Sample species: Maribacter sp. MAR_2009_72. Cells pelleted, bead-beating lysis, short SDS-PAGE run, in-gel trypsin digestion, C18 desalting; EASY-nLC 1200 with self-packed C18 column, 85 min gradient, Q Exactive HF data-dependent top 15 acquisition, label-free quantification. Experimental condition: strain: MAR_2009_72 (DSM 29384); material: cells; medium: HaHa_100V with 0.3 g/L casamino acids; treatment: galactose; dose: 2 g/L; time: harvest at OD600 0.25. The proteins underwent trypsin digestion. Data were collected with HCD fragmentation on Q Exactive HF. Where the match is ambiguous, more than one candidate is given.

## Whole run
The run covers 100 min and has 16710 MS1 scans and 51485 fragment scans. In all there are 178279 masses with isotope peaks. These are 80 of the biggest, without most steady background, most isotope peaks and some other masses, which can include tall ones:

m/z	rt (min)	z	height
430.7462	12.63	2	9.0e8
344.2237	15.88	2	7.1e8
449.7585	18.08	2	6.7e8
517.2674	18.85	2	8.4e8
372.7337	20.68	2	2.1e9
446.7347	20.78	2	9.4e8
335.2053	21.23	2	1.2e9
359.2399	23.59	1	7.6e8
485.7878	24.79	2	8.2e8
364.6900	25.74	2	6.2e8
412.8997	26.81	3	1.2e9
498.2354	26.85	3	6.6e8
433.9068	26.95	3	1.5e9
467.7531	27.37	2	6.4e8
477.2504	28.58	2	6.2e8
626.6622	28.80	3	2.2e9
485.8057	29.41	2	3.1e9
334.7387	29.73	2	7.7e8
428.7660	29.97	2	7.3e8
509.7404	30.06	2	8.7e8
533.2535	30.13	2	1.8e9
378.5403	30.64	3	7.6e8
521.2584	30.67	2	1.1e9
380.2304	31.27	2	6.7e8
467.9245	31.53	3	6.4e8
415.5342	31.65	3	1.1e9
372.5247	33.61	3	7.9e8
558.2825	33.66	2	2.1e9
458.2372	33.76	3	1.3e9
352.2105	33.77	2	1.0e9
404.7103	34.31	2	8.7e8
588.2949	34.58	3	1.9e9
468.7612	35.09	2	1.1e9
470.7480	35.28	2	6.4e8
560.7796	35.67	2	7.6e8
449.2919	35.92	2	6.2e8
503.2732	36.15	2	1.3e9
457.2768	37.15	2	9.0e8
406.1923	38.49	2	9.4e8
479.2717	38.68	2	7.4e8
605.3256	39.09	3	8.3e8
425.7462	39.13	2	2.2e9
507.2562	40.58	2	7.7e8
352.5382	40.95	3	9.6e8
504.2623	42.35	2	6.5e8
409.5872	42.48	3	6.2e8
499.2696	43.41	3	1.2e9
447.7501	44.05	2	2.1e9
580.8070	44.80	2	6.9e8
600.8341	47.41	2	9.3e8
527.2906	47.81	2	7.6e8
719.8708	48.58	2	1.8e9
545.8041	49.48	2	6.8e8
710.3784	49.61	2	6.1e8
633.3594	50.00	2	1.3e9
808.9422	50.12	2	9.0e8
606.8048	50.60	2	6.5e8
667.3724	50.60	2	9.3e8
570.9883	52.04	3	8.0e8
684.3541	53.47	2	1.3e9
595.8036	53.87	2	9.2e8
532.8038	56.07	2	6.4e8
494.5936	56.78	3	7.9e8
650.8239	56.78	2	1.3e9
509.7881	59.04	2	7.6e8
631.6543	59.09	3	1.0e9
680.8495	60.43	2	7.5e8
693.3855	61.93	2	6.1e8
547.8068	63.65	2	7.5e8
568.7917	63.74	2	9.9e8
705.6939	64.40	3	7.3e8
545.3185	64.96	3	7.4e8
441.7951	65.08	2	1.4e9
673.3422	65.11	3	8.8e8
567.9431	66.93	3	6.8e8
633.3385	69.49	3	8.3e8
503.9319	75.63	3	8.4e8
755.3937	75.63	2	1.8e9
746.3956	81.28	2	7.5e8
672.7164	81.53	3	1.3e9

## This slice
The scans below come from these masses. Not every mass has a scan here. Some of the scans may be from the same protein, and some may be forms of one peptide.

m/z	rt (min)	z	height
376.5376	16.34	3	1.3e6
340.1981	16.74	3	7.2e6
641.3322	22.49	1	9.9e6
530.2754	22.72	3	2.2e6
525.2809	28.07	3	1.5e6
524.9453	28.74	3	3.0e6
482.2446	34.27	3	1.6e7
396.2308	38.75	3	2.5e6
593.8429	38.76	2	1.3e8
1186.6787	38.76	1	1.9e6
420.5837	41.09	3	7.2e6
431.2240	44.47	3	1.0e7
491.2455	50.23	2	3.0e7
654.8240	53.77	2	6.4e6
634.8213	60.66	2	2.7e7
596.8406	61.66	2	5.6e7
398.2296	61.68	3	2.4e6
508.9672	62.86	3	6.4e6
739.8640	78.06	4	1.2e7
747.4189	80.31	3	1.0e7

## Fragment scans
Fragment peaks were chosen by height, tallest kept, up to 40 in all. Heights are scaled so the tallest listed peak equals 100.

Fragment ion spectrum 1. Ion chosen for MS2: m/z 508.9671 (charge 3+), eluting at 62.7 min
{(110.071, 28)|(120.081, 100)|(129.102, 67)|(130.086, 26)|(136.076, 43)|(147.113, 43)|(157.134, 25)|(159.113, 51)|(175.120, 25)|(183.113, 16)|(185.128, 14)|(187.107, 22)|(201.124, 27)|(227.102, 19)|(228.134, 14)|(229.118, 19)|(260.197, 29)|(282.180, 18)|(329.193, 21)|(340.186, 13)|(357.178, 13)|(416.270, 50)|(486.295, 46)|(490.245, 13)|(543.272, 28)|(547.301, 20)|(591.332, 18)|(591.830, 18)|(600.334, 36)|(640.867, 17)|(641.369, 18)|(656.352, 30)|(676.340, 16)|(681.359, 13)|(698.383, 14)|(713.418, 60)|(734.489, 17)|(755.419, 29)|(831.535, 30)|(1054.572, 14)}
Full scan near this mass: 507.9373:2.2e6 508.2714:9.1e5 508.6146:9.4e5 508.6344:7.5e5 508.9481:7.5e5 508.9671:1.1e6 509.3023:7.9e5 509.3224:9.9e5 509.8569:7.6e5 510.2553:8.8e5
ID: VSLLGNNLLNPEIK as its M+1 isotope - 99%
Matched peaks: 129.102 -> y1-18; 130.086 -> y1-17; 147.113 -> y1; 159.113 -> a2; 187.107 -> b2; 260.197 -> y2; 282.180 -> b3-18; 340.186 -> int PEI; 486.295 -> y4; 547.301 -> y10-18(2+); 600.334 -> y5; 681.359 -> b7-17; 698.383 -> b7; 713.418 -> y6

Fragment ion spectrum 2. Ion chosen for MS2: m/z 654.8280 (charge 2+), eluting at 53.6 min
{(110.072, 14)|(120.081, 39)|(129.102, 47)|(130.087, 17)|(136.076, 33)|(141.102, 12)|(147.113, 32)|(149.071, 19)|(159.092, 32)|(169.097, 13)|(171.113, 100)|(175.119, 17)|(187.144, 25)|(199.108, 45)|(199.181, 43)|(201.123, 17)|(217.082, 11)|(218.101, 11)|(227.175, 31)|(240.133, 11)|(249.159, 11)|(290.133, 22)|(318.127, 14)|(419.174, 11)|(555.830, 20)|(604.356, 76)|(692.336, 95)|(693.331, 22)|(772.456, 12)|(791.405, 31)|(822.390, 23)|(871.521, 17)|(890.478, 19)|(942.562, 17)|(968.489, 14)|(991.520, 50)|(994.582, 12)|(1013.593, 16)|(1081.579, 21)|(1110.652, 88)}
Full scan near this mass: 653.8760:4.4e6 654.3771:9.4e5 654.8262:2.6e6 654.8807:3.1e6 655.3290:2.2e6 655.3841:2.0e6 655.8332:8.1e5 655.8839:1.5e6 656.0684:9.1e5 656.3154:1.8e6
ID: DTVGLGQEDVFK as its M+1 isotope - 55%
Protein: RNA helicase (SAMN05192540_3408, A0A1H4T9W3, Maribacter dokdonensis), if the peptide is right
Matched peaks: 120.081 -> immonium F; 129.102 -> y1-18; 130.087 -> y1-17; 147.113 -> y1; 217.082 -> b2; 822.390 -> y7

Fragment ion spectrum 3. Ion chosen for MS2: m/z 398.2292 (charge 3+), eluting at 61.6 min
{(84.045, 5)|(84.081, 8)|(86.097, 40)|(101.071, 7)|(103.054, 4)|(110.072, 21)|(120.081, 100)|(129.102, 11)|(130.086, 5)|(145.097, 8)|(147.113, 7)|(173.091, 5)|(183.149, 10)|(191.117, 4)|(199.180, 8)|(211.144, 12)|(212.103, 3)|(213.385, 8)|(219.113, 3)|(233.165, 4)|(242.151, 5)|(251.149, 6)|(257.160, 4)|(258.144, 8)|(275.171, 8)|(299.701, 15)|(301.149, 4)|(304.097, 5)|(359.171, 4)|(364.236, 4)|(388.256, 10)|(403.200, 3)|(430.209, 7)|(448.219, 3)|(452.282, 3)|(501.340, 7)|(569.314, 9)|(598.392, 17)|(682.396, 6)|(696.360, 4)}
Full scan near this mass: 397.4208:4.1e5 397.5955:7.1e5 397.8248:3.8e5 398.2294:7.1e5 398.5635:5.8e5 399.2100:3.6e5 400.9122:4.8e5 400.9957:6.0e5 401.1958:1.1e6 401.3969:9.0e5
ID: TAAFGFPLIQK - 99%
Protein: RNA helicase (SAMN05192540_3408, A0A1H4T9W3, Maribacter dokdonensis)
Matched peaks: 84.045 -> immonium Q-17; 84.081 -> immonium K-17; 86.097 -> immonium L/I; 101.071 -> immonium Q; 120.081 -> immonium F; 129.102 -> y1-18; 130.086 -> y1-17; 145.097 -> a2; 147.113 -> y1; 173.091 -> b2; 183.149 -> int PL-28; 191.117 -> int AF-28; 211.144 -> int PL; 219.113 -> int AF; 242.151 -> int IQ; 257.160 -> y2-18; 258.144 -> y2-17; 275.171 -> y2; 299.701 -> y5(2+); 388.256 -> y3; 430.209 -> b5-18; 448.219 -> b5; 501.340 -> y4; 598.392 -> y5

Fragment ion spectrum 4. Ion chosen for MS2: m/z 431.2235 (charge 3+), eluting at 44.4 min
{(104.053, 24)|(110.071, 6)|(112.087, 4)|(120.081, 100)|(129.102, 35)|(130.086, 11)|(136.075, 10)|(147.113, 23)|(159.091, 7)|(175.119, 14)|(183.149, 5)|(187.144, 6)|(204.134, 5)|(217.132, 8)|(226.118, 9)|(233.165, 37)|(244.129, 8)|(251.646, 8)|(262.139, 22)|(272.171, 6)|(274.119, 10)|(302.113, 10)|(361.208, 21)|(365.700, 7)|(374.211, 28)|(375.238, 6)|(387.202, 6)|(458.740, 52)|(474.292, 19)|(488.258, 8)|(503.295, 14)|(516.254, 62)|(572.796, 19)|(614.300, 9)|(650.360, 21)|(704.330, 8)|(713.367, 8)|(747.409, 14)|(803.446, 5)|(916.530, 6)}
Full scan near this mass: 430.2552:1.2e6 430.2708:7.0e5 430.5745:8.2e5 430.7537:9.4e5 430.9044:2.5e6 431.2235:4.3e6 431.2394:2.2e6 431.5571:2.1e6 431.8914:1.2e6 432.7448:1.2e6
ID: FIDWVEGNRR - 99%
Matched peaks: 112.087 -> immonium R-17; 120.081 -> immonium F; 159.091 -> immonium W; 175.119 -> y1; 233.165 -> a2; 251.646 -> y4(2+); 274.119 -> int DW-28; 302.113 -> int DW; 365.700 -> y6(2+); 458.740 -> y7(2+); 516.254 -> y8(2+); 572.796 -> y9(2+); 614.300 -> y5-17; 713.367 -> y6-17
Apparently also in the isolation window: MDKIDTLIVDK [z=3] - 147.113 -> y1; 262.139 -> y2; 361.208 -> y3; 474.292 -> y4; 704.330 -> b6; 803.446 -> y7; 916.530 -> y8

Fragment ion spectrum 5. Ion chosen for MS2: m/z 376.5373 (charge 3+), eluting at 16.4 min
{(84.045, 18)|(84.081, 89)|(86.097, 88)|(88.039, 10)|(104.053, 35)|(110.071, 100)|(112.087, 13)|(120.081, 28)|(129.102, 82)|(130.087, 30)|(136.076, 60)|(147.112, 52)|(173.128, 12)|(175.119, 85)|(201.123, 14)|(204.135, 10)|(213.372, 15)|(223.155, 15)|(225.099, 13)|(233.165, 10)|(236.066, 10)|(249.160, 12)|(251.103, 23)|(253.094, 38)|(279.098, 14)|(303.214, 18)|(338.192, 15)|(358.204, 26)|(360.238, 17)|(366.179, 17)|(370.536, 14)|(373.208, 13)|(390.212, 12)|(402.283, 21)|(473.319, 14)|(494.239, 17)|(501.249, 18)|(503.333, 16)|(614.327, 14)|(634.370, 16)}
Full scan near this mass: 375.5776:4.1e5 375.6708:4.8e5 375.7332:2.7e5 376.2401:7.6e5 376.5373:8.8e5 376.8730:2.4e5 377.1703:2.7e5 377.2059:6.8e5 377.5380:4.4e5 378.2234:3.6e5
ID: DHIQMTVKR - 99%
Matched peaks: 84.045 -> immonium Q-17; 84.081 -> immonium K-17; 86.097 -> immonium L/I; 88.039 -> a1; 104.053 -> immonium M; 110.071 -> immonium H; 112.087 -> immonium R-17; 173.128 -> int TV-28; 175.119 -> y1; 201.123 -> int TV; 225.099 -> a2; 253.094 -> b2; 303.214 -> y2; 366.179 -> b3; 370.536 -> parent-18(3+); 373.208 -> y6-17(2+); 402.283 -> y3; 494.239 -> b4; 503.333 -> y4; 634.370 -> y5

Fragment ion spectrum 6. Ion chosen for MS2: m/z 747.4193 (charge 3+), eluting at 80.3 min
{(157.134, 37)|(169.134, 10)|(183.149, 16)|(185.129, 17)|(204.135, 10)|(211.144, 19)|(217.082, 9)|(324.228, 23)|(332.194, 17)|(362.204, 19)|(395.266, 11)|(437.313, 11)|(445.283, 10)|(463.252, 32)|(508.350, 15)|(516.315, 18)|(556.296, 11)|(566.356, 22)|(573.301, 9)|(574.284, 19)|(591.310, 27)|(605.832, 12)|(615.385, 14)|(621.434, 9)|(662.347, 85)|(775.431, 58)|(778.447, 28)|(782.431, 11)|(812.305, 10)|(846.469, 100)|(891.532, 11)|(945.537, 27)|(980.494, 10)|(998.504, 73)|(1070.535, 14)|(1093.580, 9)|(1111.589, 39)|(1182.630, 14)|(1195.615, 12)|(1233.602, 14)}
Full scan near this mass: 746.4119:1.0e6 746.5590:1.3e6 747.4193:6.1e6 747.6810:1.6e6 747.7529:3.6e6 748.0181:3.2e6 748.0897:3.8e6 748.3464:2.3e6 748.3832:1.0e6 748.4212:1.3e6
ID: AIPILLESETDLVALAQTGTGK - 99%
Protein: RNA helicase (SAMN05192540_3408, A0A1H4T9W3, Maribacter dokdonensis)
Matched peaks: 157.134 -> a2; 183.149 -> int IP-28; 185.129 -> b2; 204.135 -> y2; 211.144 -> int IP; 217.082 -> int ES; 324.228 -> int IPI; 362.204 -> y4; 395.266 -> b4; 437.313 -> int IPIL; 463.252 -> y5; 508.350 -> b5; 566.356 -> int PILLE; 573.301 -> y6-18; 574.284 -> y6-17; 591.310 -> y6; 621.434 -> b6; 662.347 -> y7; 775.431 -> y8; 846.469 -> y9; 945.537 -> y10; 1182.630 -> b11

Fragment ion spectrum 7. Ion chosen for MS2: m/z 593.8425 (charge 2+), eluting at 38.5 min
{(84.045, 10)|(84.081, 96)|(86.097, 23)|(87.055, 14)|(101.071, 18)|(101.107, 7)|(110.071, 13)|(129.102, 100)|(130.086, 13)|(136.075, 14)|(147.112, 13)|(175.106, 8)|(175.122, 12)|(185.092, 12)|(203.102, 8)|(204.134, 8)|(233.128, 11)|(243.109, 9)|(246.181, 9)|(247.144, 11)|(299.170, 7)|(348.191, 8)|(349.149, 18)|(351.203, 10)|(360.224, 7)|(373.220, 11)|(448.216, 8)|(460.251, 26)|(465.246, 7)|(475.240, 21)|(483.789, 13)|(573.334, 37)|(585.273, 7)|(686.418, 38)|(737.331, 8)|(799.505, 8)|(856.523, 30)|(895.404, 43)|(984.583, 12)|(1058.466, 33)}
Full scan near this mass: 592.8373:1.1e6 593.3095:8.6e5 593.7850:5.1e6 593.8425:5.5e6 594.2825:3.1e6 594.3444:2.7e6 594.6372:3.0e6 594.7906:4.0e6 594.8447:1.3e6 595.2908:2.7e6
ID: TTQGLILSPTR - 99%
Protein: RNA helicase (SAMN05192540_3408, A0A1H4T9W3, Maribacter dokdonensis)
Matched peaks: 84.045 -> immonium Q-17; 86.097 -> immonium L/I; 101.071 -> immonium Q; 175.106 -> a2; 175.122 -> y1; 185.092 -> b2-18; 203.102 -> b2; 299.170 -> int QGL; 373.220 -> y3; 460.251 -> y4; 483.789 -> y9-18(2+); 573.334 -> y5; 686.418 -> y6; 799.505 -> y7; 856.523 -> y8; 984.583 -> y9
Apparently also in the isolation window: KYGTFDWNR [z=2] - 475.240 -> y3; 737.331 -> y5; 895.404 -> y7; 1058.466 -> y8

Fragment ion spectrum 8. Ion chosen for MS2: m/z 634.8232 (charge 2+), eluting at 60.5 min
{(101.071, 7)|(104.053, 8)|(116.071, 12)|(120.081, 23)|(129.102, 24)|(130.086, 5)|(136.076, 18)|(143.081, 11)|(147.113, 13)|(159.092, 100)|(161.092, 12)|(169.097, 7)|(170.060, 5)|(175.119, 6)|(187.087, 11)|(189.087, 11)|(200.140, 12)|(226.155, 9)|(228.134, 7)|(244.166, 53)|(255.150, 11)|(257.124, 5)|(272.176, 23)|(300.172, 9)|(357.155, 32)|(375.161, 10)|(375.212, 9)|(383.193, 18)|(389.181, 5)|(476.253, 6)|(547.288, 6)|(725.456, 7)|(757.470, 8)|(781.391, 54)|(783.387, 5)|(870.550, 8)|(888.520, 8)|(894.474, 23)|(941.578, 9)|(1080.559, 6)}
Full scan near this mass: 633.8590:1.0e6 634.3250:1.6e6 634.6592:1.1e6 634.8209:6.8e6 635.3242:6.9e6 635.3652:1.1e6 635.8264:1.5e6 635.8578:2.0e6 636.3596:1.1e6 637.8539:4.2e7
ID: STWLFSATMPK - 99%
Protein: a variant or close relative of RNA helicase (SAMN05192540_3408, A0A1H4T9W3, Maribacter dokdonensis)
Matched peaks: 104.053 -> immonium M; 120.081 -> immonium F; 129.102 -> y1-18; 130.086 -> y1-17; 147.113 -> y1; 159.092 -> immonium W; 161.092 -> a2; 189.087 -> b2; 226.155 -> y2-18; 244.166 -> y2; 272.176 -> int WL-28; 300.172 -> int WL; 357.155 -> b3-18; 476.253 -> y4; 547.288 -> y5; 781.391 -> y7; 894.474 -> y8; 1080.559 -> y9

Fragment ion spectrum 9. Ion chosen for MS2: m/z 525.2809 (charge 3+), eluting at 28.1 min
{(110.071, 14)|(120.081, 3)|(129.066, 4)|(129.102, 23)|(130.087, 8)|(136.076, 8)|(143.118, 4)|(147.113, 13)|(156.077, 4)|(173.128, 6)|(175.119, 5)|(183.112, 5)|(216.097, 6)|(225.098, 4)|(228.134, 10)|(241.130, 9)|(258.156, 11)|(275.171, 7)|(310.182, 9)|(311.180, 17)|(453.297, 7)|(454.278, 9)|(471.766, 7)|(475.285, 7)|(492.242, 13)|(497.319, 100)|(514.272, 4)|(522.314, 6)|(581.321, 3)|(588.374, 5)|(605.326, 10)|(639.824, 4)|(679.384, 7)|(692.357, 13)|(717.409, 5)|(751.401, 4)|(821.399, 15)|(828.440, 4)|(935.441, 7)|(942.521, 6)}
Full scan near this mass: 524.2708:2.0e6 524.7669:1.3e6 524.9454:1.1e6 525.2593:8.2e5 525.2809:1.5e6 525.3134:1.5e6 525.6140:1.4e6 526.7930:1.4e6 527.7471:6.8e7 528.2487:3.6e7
ID: KFMHSPQEITVGAK as its M+1 isotope - 90%
Protein: RNA helicase (SAMN05192540_3408, A0A1H4T9W3, Maribacter dokdonensis)
Matched peaks: 110.071 -> immonium H; 120.081 -> immonium F; 129.102 -> y1-18; 130.087 -> y1-17; 147.113 -> y1; 228.134 -> int VGA; 258.156 -> b2-18; 275.171 -> y3; 471.766 -> y9(2+); 475.285 -> y5; 588.374 -> y6; 717.409 -> y7; 828.440 -> y8-17; 942.521 -> y9

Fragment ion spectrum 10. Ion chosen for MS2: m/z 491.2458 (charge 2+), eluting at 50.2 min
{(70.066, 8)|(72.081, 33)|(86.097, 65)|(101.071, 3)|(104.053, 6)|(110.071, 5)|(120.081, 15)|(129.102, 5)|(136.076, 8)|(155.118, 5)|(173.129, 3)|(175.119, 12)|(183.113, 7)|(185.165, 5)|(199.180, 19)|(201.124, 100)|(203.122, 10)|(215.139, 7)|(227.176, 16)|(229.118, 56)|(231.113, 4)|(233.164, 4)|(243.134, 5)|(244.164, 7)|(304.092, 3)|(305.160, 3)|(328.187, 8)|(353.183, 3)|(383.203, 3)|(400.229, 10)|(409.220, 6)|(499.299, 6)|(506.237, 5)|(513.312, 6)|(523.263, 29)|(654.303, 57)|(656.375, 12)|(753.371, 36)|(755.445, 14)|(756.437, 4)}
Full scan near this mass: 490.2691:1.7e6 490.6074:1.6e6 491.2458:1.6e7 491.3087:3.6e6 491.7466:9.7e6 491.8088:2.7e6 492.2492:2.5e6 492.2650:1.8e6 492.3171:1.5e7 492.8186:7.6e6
ID: DLVMNSFR - 99%
Protein: RNA helicase (SAMN05192540_3408, A0A1H4T9W3, Maribacter dokdonensis)
Matched peaks: 72.081 -> immonium V; 86.097 -> immonium L/I; 104.053 -> immonium M; 120.081 -> immonium F; 175.119 -> y1; 201.124 -> a2; 229.118 -> b2; 305.160 -> y2-17; 328.187 -> b3; 409.220 -> y3; 506.237 -> y4-17; 523.263 -> y4; 654.303 -> y5; 753.371 -> y6

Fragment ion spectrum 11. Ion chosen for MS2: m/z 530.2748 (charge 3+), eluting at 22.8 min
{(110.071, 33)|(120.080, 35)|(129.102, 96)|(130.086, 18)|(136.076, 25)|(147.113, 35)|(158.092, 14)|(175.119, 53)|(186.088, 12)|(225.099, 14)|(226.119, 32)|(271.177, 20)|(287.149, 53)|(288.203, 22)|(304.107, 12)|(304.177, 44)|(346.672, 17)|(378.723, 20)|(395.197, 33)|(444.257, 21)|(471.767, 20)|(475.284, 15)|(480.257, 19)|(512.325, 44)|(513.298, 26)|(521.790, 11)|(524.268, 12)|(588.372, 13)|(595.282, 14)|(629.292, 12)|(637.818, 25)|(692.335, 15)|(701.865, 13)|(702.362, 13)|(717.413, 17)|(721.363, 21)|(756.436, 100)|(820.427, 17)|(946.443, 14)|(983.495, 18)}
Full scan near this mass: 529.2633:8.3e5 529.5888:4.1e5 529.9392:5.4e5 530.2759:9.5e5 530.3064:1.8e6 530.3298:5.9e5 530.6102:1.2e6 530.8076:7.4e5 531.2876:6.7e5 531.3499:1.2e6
ID: KFM[+15.9949]HSPQEITVGAK - 90%
Protein: RNA helicase (SAMN05192540_3408, A0A1H4T9W3, Maribacter dokdonensis)
Matched peaks: 110.071 -> immonium H; 120.080 -> immonium F; 129.102 -> y1-18; 130.086 -> y1-17; 147.113 -> y1; 471.767 -> y9(2+); 475.284 -> y5; 524.268 -> parent-18(3+); 588.372 -> y6; 629.292 -> b5-18; 717.413 -> y7

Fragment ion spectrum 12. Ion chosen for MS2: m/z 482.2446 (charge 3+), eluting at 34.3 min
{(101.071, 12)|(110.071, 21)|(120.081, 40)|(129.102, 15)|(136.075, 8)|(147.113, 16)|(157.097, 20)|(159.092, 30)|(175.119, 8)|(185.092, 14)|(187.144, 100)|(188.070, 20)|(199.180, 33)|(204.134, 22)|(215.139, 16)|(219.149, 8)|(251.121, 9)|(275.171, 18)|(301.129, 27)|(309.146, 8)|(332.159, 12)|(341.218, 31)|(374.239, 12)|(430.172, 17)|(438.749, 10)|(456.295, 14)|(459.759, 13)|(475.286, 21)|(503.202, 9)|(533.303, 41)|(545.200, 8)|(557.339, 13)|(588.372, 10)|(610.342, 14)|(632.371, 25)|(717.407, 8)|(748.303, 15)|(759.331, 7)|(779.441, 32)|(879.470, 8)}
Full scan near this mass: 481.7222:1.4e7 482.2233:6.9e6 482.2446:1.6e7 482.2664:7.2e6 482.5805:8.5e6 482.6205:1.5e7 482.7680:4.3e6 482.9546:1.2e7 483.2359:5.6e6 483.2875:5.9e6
Against scan 11, the neutral mass is about 144.09 Da lighter. The peaks in common include that scan's y1, y5, y6 and y7.
ID: FMHSPQEITVGAK - 99%
Protein: RNA helicase (SAMN05192540_3408, A0A1H4T9W3, Maribacter dokdonensis)
Matched peaks: 101.071 -> immonium Q; 110.071 -> immonium H; 120.081 -> immonium F; 129.102 -> y1-18; 147.113 -> y1; 251.121 -> a2; 275.171 -> y3; 374.239 -> y4; 475.286 -> y5; 503.202 -> b4; 588.372 -> y6; 717.407 -> y7

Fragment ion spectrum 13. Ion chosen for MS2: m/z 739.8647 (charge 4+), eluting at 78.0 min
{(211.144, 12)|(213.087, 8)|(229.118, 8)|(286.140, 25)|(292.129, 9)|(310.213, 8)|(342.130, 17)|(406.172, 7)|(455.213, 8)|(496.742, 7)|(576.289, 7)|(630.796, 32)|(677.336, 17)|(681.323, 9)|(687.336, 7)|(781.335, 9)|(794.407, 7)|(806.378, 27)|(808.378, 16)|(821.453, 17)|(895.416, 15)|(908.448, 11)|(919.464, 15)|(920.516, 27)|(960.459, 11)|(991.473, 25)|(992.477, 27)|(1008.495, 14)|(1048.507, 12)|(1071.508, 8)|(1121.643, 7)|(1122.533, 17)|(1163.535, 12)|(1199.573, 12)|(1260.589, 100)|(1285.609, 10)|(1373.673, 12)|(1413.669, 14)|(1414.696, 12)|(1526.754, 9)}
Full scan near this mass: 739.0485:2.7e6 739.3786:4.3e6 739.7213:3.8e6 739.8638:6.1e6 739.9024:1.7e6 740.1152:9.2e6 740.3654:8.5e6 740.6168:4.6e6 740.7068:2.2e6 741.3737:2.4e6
ID: GIDVDDITHVINYQLPDEIETYTHR - 90%
Protein: RNA helicase (SAMN05192540_3408, A0A1H4T9W3, Maribacter dokdonensis)
Matched peaks: 211.144 -> int LP; 213.087 -> int PD; 229.118 -> int ID; 286.140 -> b3; 292.129 -> int YQ; 342.130 -> int PDE; 406.172 -> int NYQ; 455.213 -> int LPDE; 576.289 -> y4; 630.796 -> y10(2+); 677.336 -> y5; 687.336 -> y11(2+); 806.378 -> y6; 919.464 -> y7; 1048.507 -> y8; 1163.535 -> y9; 1260.589 -> y10; 1373.673 -> y11

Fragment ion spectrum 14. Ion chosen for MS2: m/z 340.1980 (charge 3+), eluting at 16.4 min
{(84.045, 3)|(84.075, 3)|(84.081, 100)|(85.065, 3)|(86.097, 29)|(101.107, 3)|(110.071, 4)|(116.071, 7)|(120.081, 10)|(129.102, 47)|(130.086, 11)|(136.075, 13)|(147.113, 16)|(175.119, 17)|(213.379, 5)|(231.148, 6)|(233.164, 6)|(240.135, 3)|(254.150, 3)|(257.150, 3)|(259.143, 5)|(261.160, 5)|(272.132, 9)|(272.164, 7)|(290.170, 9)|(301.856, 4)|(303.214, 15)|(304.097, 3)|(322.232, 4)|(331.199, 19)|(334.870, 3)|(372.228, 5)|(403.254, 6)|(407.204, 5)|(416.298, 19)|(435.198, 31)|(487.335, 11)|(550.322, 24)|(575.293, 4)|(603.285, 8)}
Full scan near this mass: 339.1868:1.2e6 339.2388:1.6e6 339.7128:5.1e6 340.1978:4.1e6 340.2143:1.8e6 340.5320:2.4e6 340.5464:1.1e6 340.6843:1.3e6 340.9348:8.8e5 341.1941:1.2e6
ID: DRYPALKR - 99%
Protein: RNA helicase (SAMN05192540_3408, A0A1H4T9W3, Maribacter dokdonensis)
Matched peaks: 84.081 -> immonium K-17; 86.097 -> immonium L/I; 101.107 -> immonium K; 136.075 -> immonium Y; 175.119 -> y1; 272.132 -> b2; 301.856 -> y7(3+); 303.214 -> y2; 407.204 -> a3; 416.298 -> y3; 435.198 -> b3; 487.335 -> y4; 575.293 -> a5; 603.285 -> b5

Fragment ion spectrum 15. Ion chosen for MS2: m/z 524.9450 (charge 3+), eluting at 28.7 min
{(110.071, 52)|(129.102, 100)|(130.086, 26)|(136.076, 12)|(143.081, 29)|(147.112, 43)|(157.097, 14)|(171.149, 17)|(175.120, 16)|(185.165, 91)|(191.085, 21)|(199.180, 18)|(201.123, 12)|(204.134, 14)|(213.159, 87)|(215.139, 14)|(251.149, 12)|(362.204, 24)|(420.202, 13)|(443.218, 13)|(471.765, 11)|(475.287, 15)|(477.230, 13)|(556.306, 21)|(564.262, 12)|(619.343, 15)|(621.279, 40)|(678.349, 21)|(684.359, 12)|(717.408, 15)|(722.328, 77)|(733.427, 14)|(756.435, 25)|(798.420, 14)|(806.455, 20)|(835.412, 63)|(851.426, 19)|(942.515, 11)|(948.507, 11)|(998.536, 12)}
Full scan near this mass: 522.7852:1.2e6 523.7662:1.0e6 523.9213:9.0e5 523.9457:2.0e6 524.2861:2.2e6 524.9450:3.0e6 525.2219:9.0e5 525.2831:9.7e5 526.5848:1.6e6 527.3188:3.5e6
Against scan 11, this peptide measures about 15.99 Da lighter. The peaks in common include scan 11's y1, y5, y7 and y9(2+).
ID: KFMHSPQEITVGAK - 90%
Protein: RNA helicase (SAMN05192540_3408, A0A1H4T9W3, Maribacter dokdonensis)
Matched peaks: 110.071 -> immonium H; 129.102 -> y1-18; 130.086 -> y1-17; 147.112 -> y1; 201.123 -> y2-17; 420.202 -> b7-17(2+); 471.765 -> y9(2+); 475.287 -> y5; 678.349 -> b12(2+); 717.408 -> y7; 942.515 -> y9

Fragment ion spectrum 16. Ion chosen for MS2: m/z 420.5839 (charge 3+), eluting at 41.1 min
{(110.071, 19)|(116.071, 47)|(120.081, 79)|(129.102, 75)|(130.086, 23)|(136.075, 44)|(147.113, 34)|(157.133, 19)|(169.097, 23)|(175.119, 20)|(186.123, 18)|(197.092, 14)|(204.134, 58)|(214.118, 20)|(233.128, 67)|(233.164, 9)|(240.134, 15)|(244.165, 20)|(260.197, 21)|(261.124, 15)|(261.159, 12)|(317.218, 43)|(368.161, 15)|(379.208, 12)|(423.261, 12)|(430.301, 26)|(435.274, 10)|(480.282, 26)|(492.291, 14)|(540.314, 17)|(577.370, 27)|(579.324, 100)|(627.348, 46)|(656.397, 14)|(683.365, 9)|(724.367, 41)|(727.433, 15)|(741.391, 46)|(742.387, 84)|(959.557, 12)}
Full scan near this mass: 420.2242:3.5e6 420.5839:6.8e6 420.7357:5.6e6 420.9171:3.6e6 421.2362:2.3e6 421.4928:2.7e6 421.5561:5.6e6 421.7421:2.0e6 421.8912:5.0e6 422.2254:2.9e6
ID: no peptide assigned

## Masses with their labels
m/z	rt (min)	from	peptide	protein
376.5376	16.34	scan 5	DHIQMTVKR	-
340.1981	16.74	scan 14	DRYPALKR	RNA helicase (A0A1H4T9W3)
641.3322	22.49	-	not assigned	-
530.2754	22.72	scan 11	KFM[+15.9949]HSPQEITVGAK	RNA helicase (A0A1H4T9W3)
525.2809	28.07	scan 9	KFMHSPQEITVGAK as its M+1 isotope	RNA helicase (A0A1H4T9W3)
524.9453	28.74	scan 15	KFMHSPQEITVGAK	RNA helicase (A0A1H4T9W3)
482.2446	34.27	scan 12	FMHSPQEITVGAK	RNA helicase (A0A1H4T9W3)
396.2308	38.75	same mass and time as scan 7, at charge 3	TTQGLILSPTR	RNA helicase (A0A1H4T9W3)
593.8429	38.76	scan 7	TTQGLILSPTR	RNA helicase (A0A1H4T9W3)
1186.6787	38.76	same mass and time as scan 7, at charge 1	TTQGLILSPTR	RNA helicase (A0A1H4T9W3)
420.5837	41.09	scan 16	not assigned	-
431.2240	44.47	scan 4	FIDWVEGNRR	-
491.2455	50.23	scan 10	DLVMNSFR	RNA helicase (A0A1H4T9W3)
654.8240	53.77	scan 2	DTVGLGQEDVFK as its M+1 isotope (uncertain)	RNA helicase (A0A1H4T9W3), if the peptide is right
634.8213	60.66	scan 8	STWLFSATMPK	a variant or close relative of RNA helicase (A0A1H4T9W3)
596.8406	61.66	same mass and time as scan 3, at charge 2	TAAFGFPLIQK	RNA helicase (A0A1H4T9W3)
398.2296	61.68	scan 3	TAAFGFPLIQK	RNA helicase (A0A1H4T9W3)
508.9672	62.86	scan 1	VSLLGNNLLNPEIK as its M+1 isotope	-
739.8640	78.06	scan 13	GIDVDDITHVINYQLPDEIETYTHR	RNA helicase (A0A1H4T9W3)
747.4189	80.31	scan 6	AIPILLESETDLVALAQTGTGK	RNA helicase (A0A1H4T9W3)

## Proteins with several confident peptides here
- Scans 3, 6, 7, 8, 9, 10, 11, 12, 13, 14 and 15: 9 peptides of RNA helicase (SAMN05192540_3408, A0A1H4T9W3, Maribacter dokdonensis) or of its close relatives. Scan 2 may belong here too.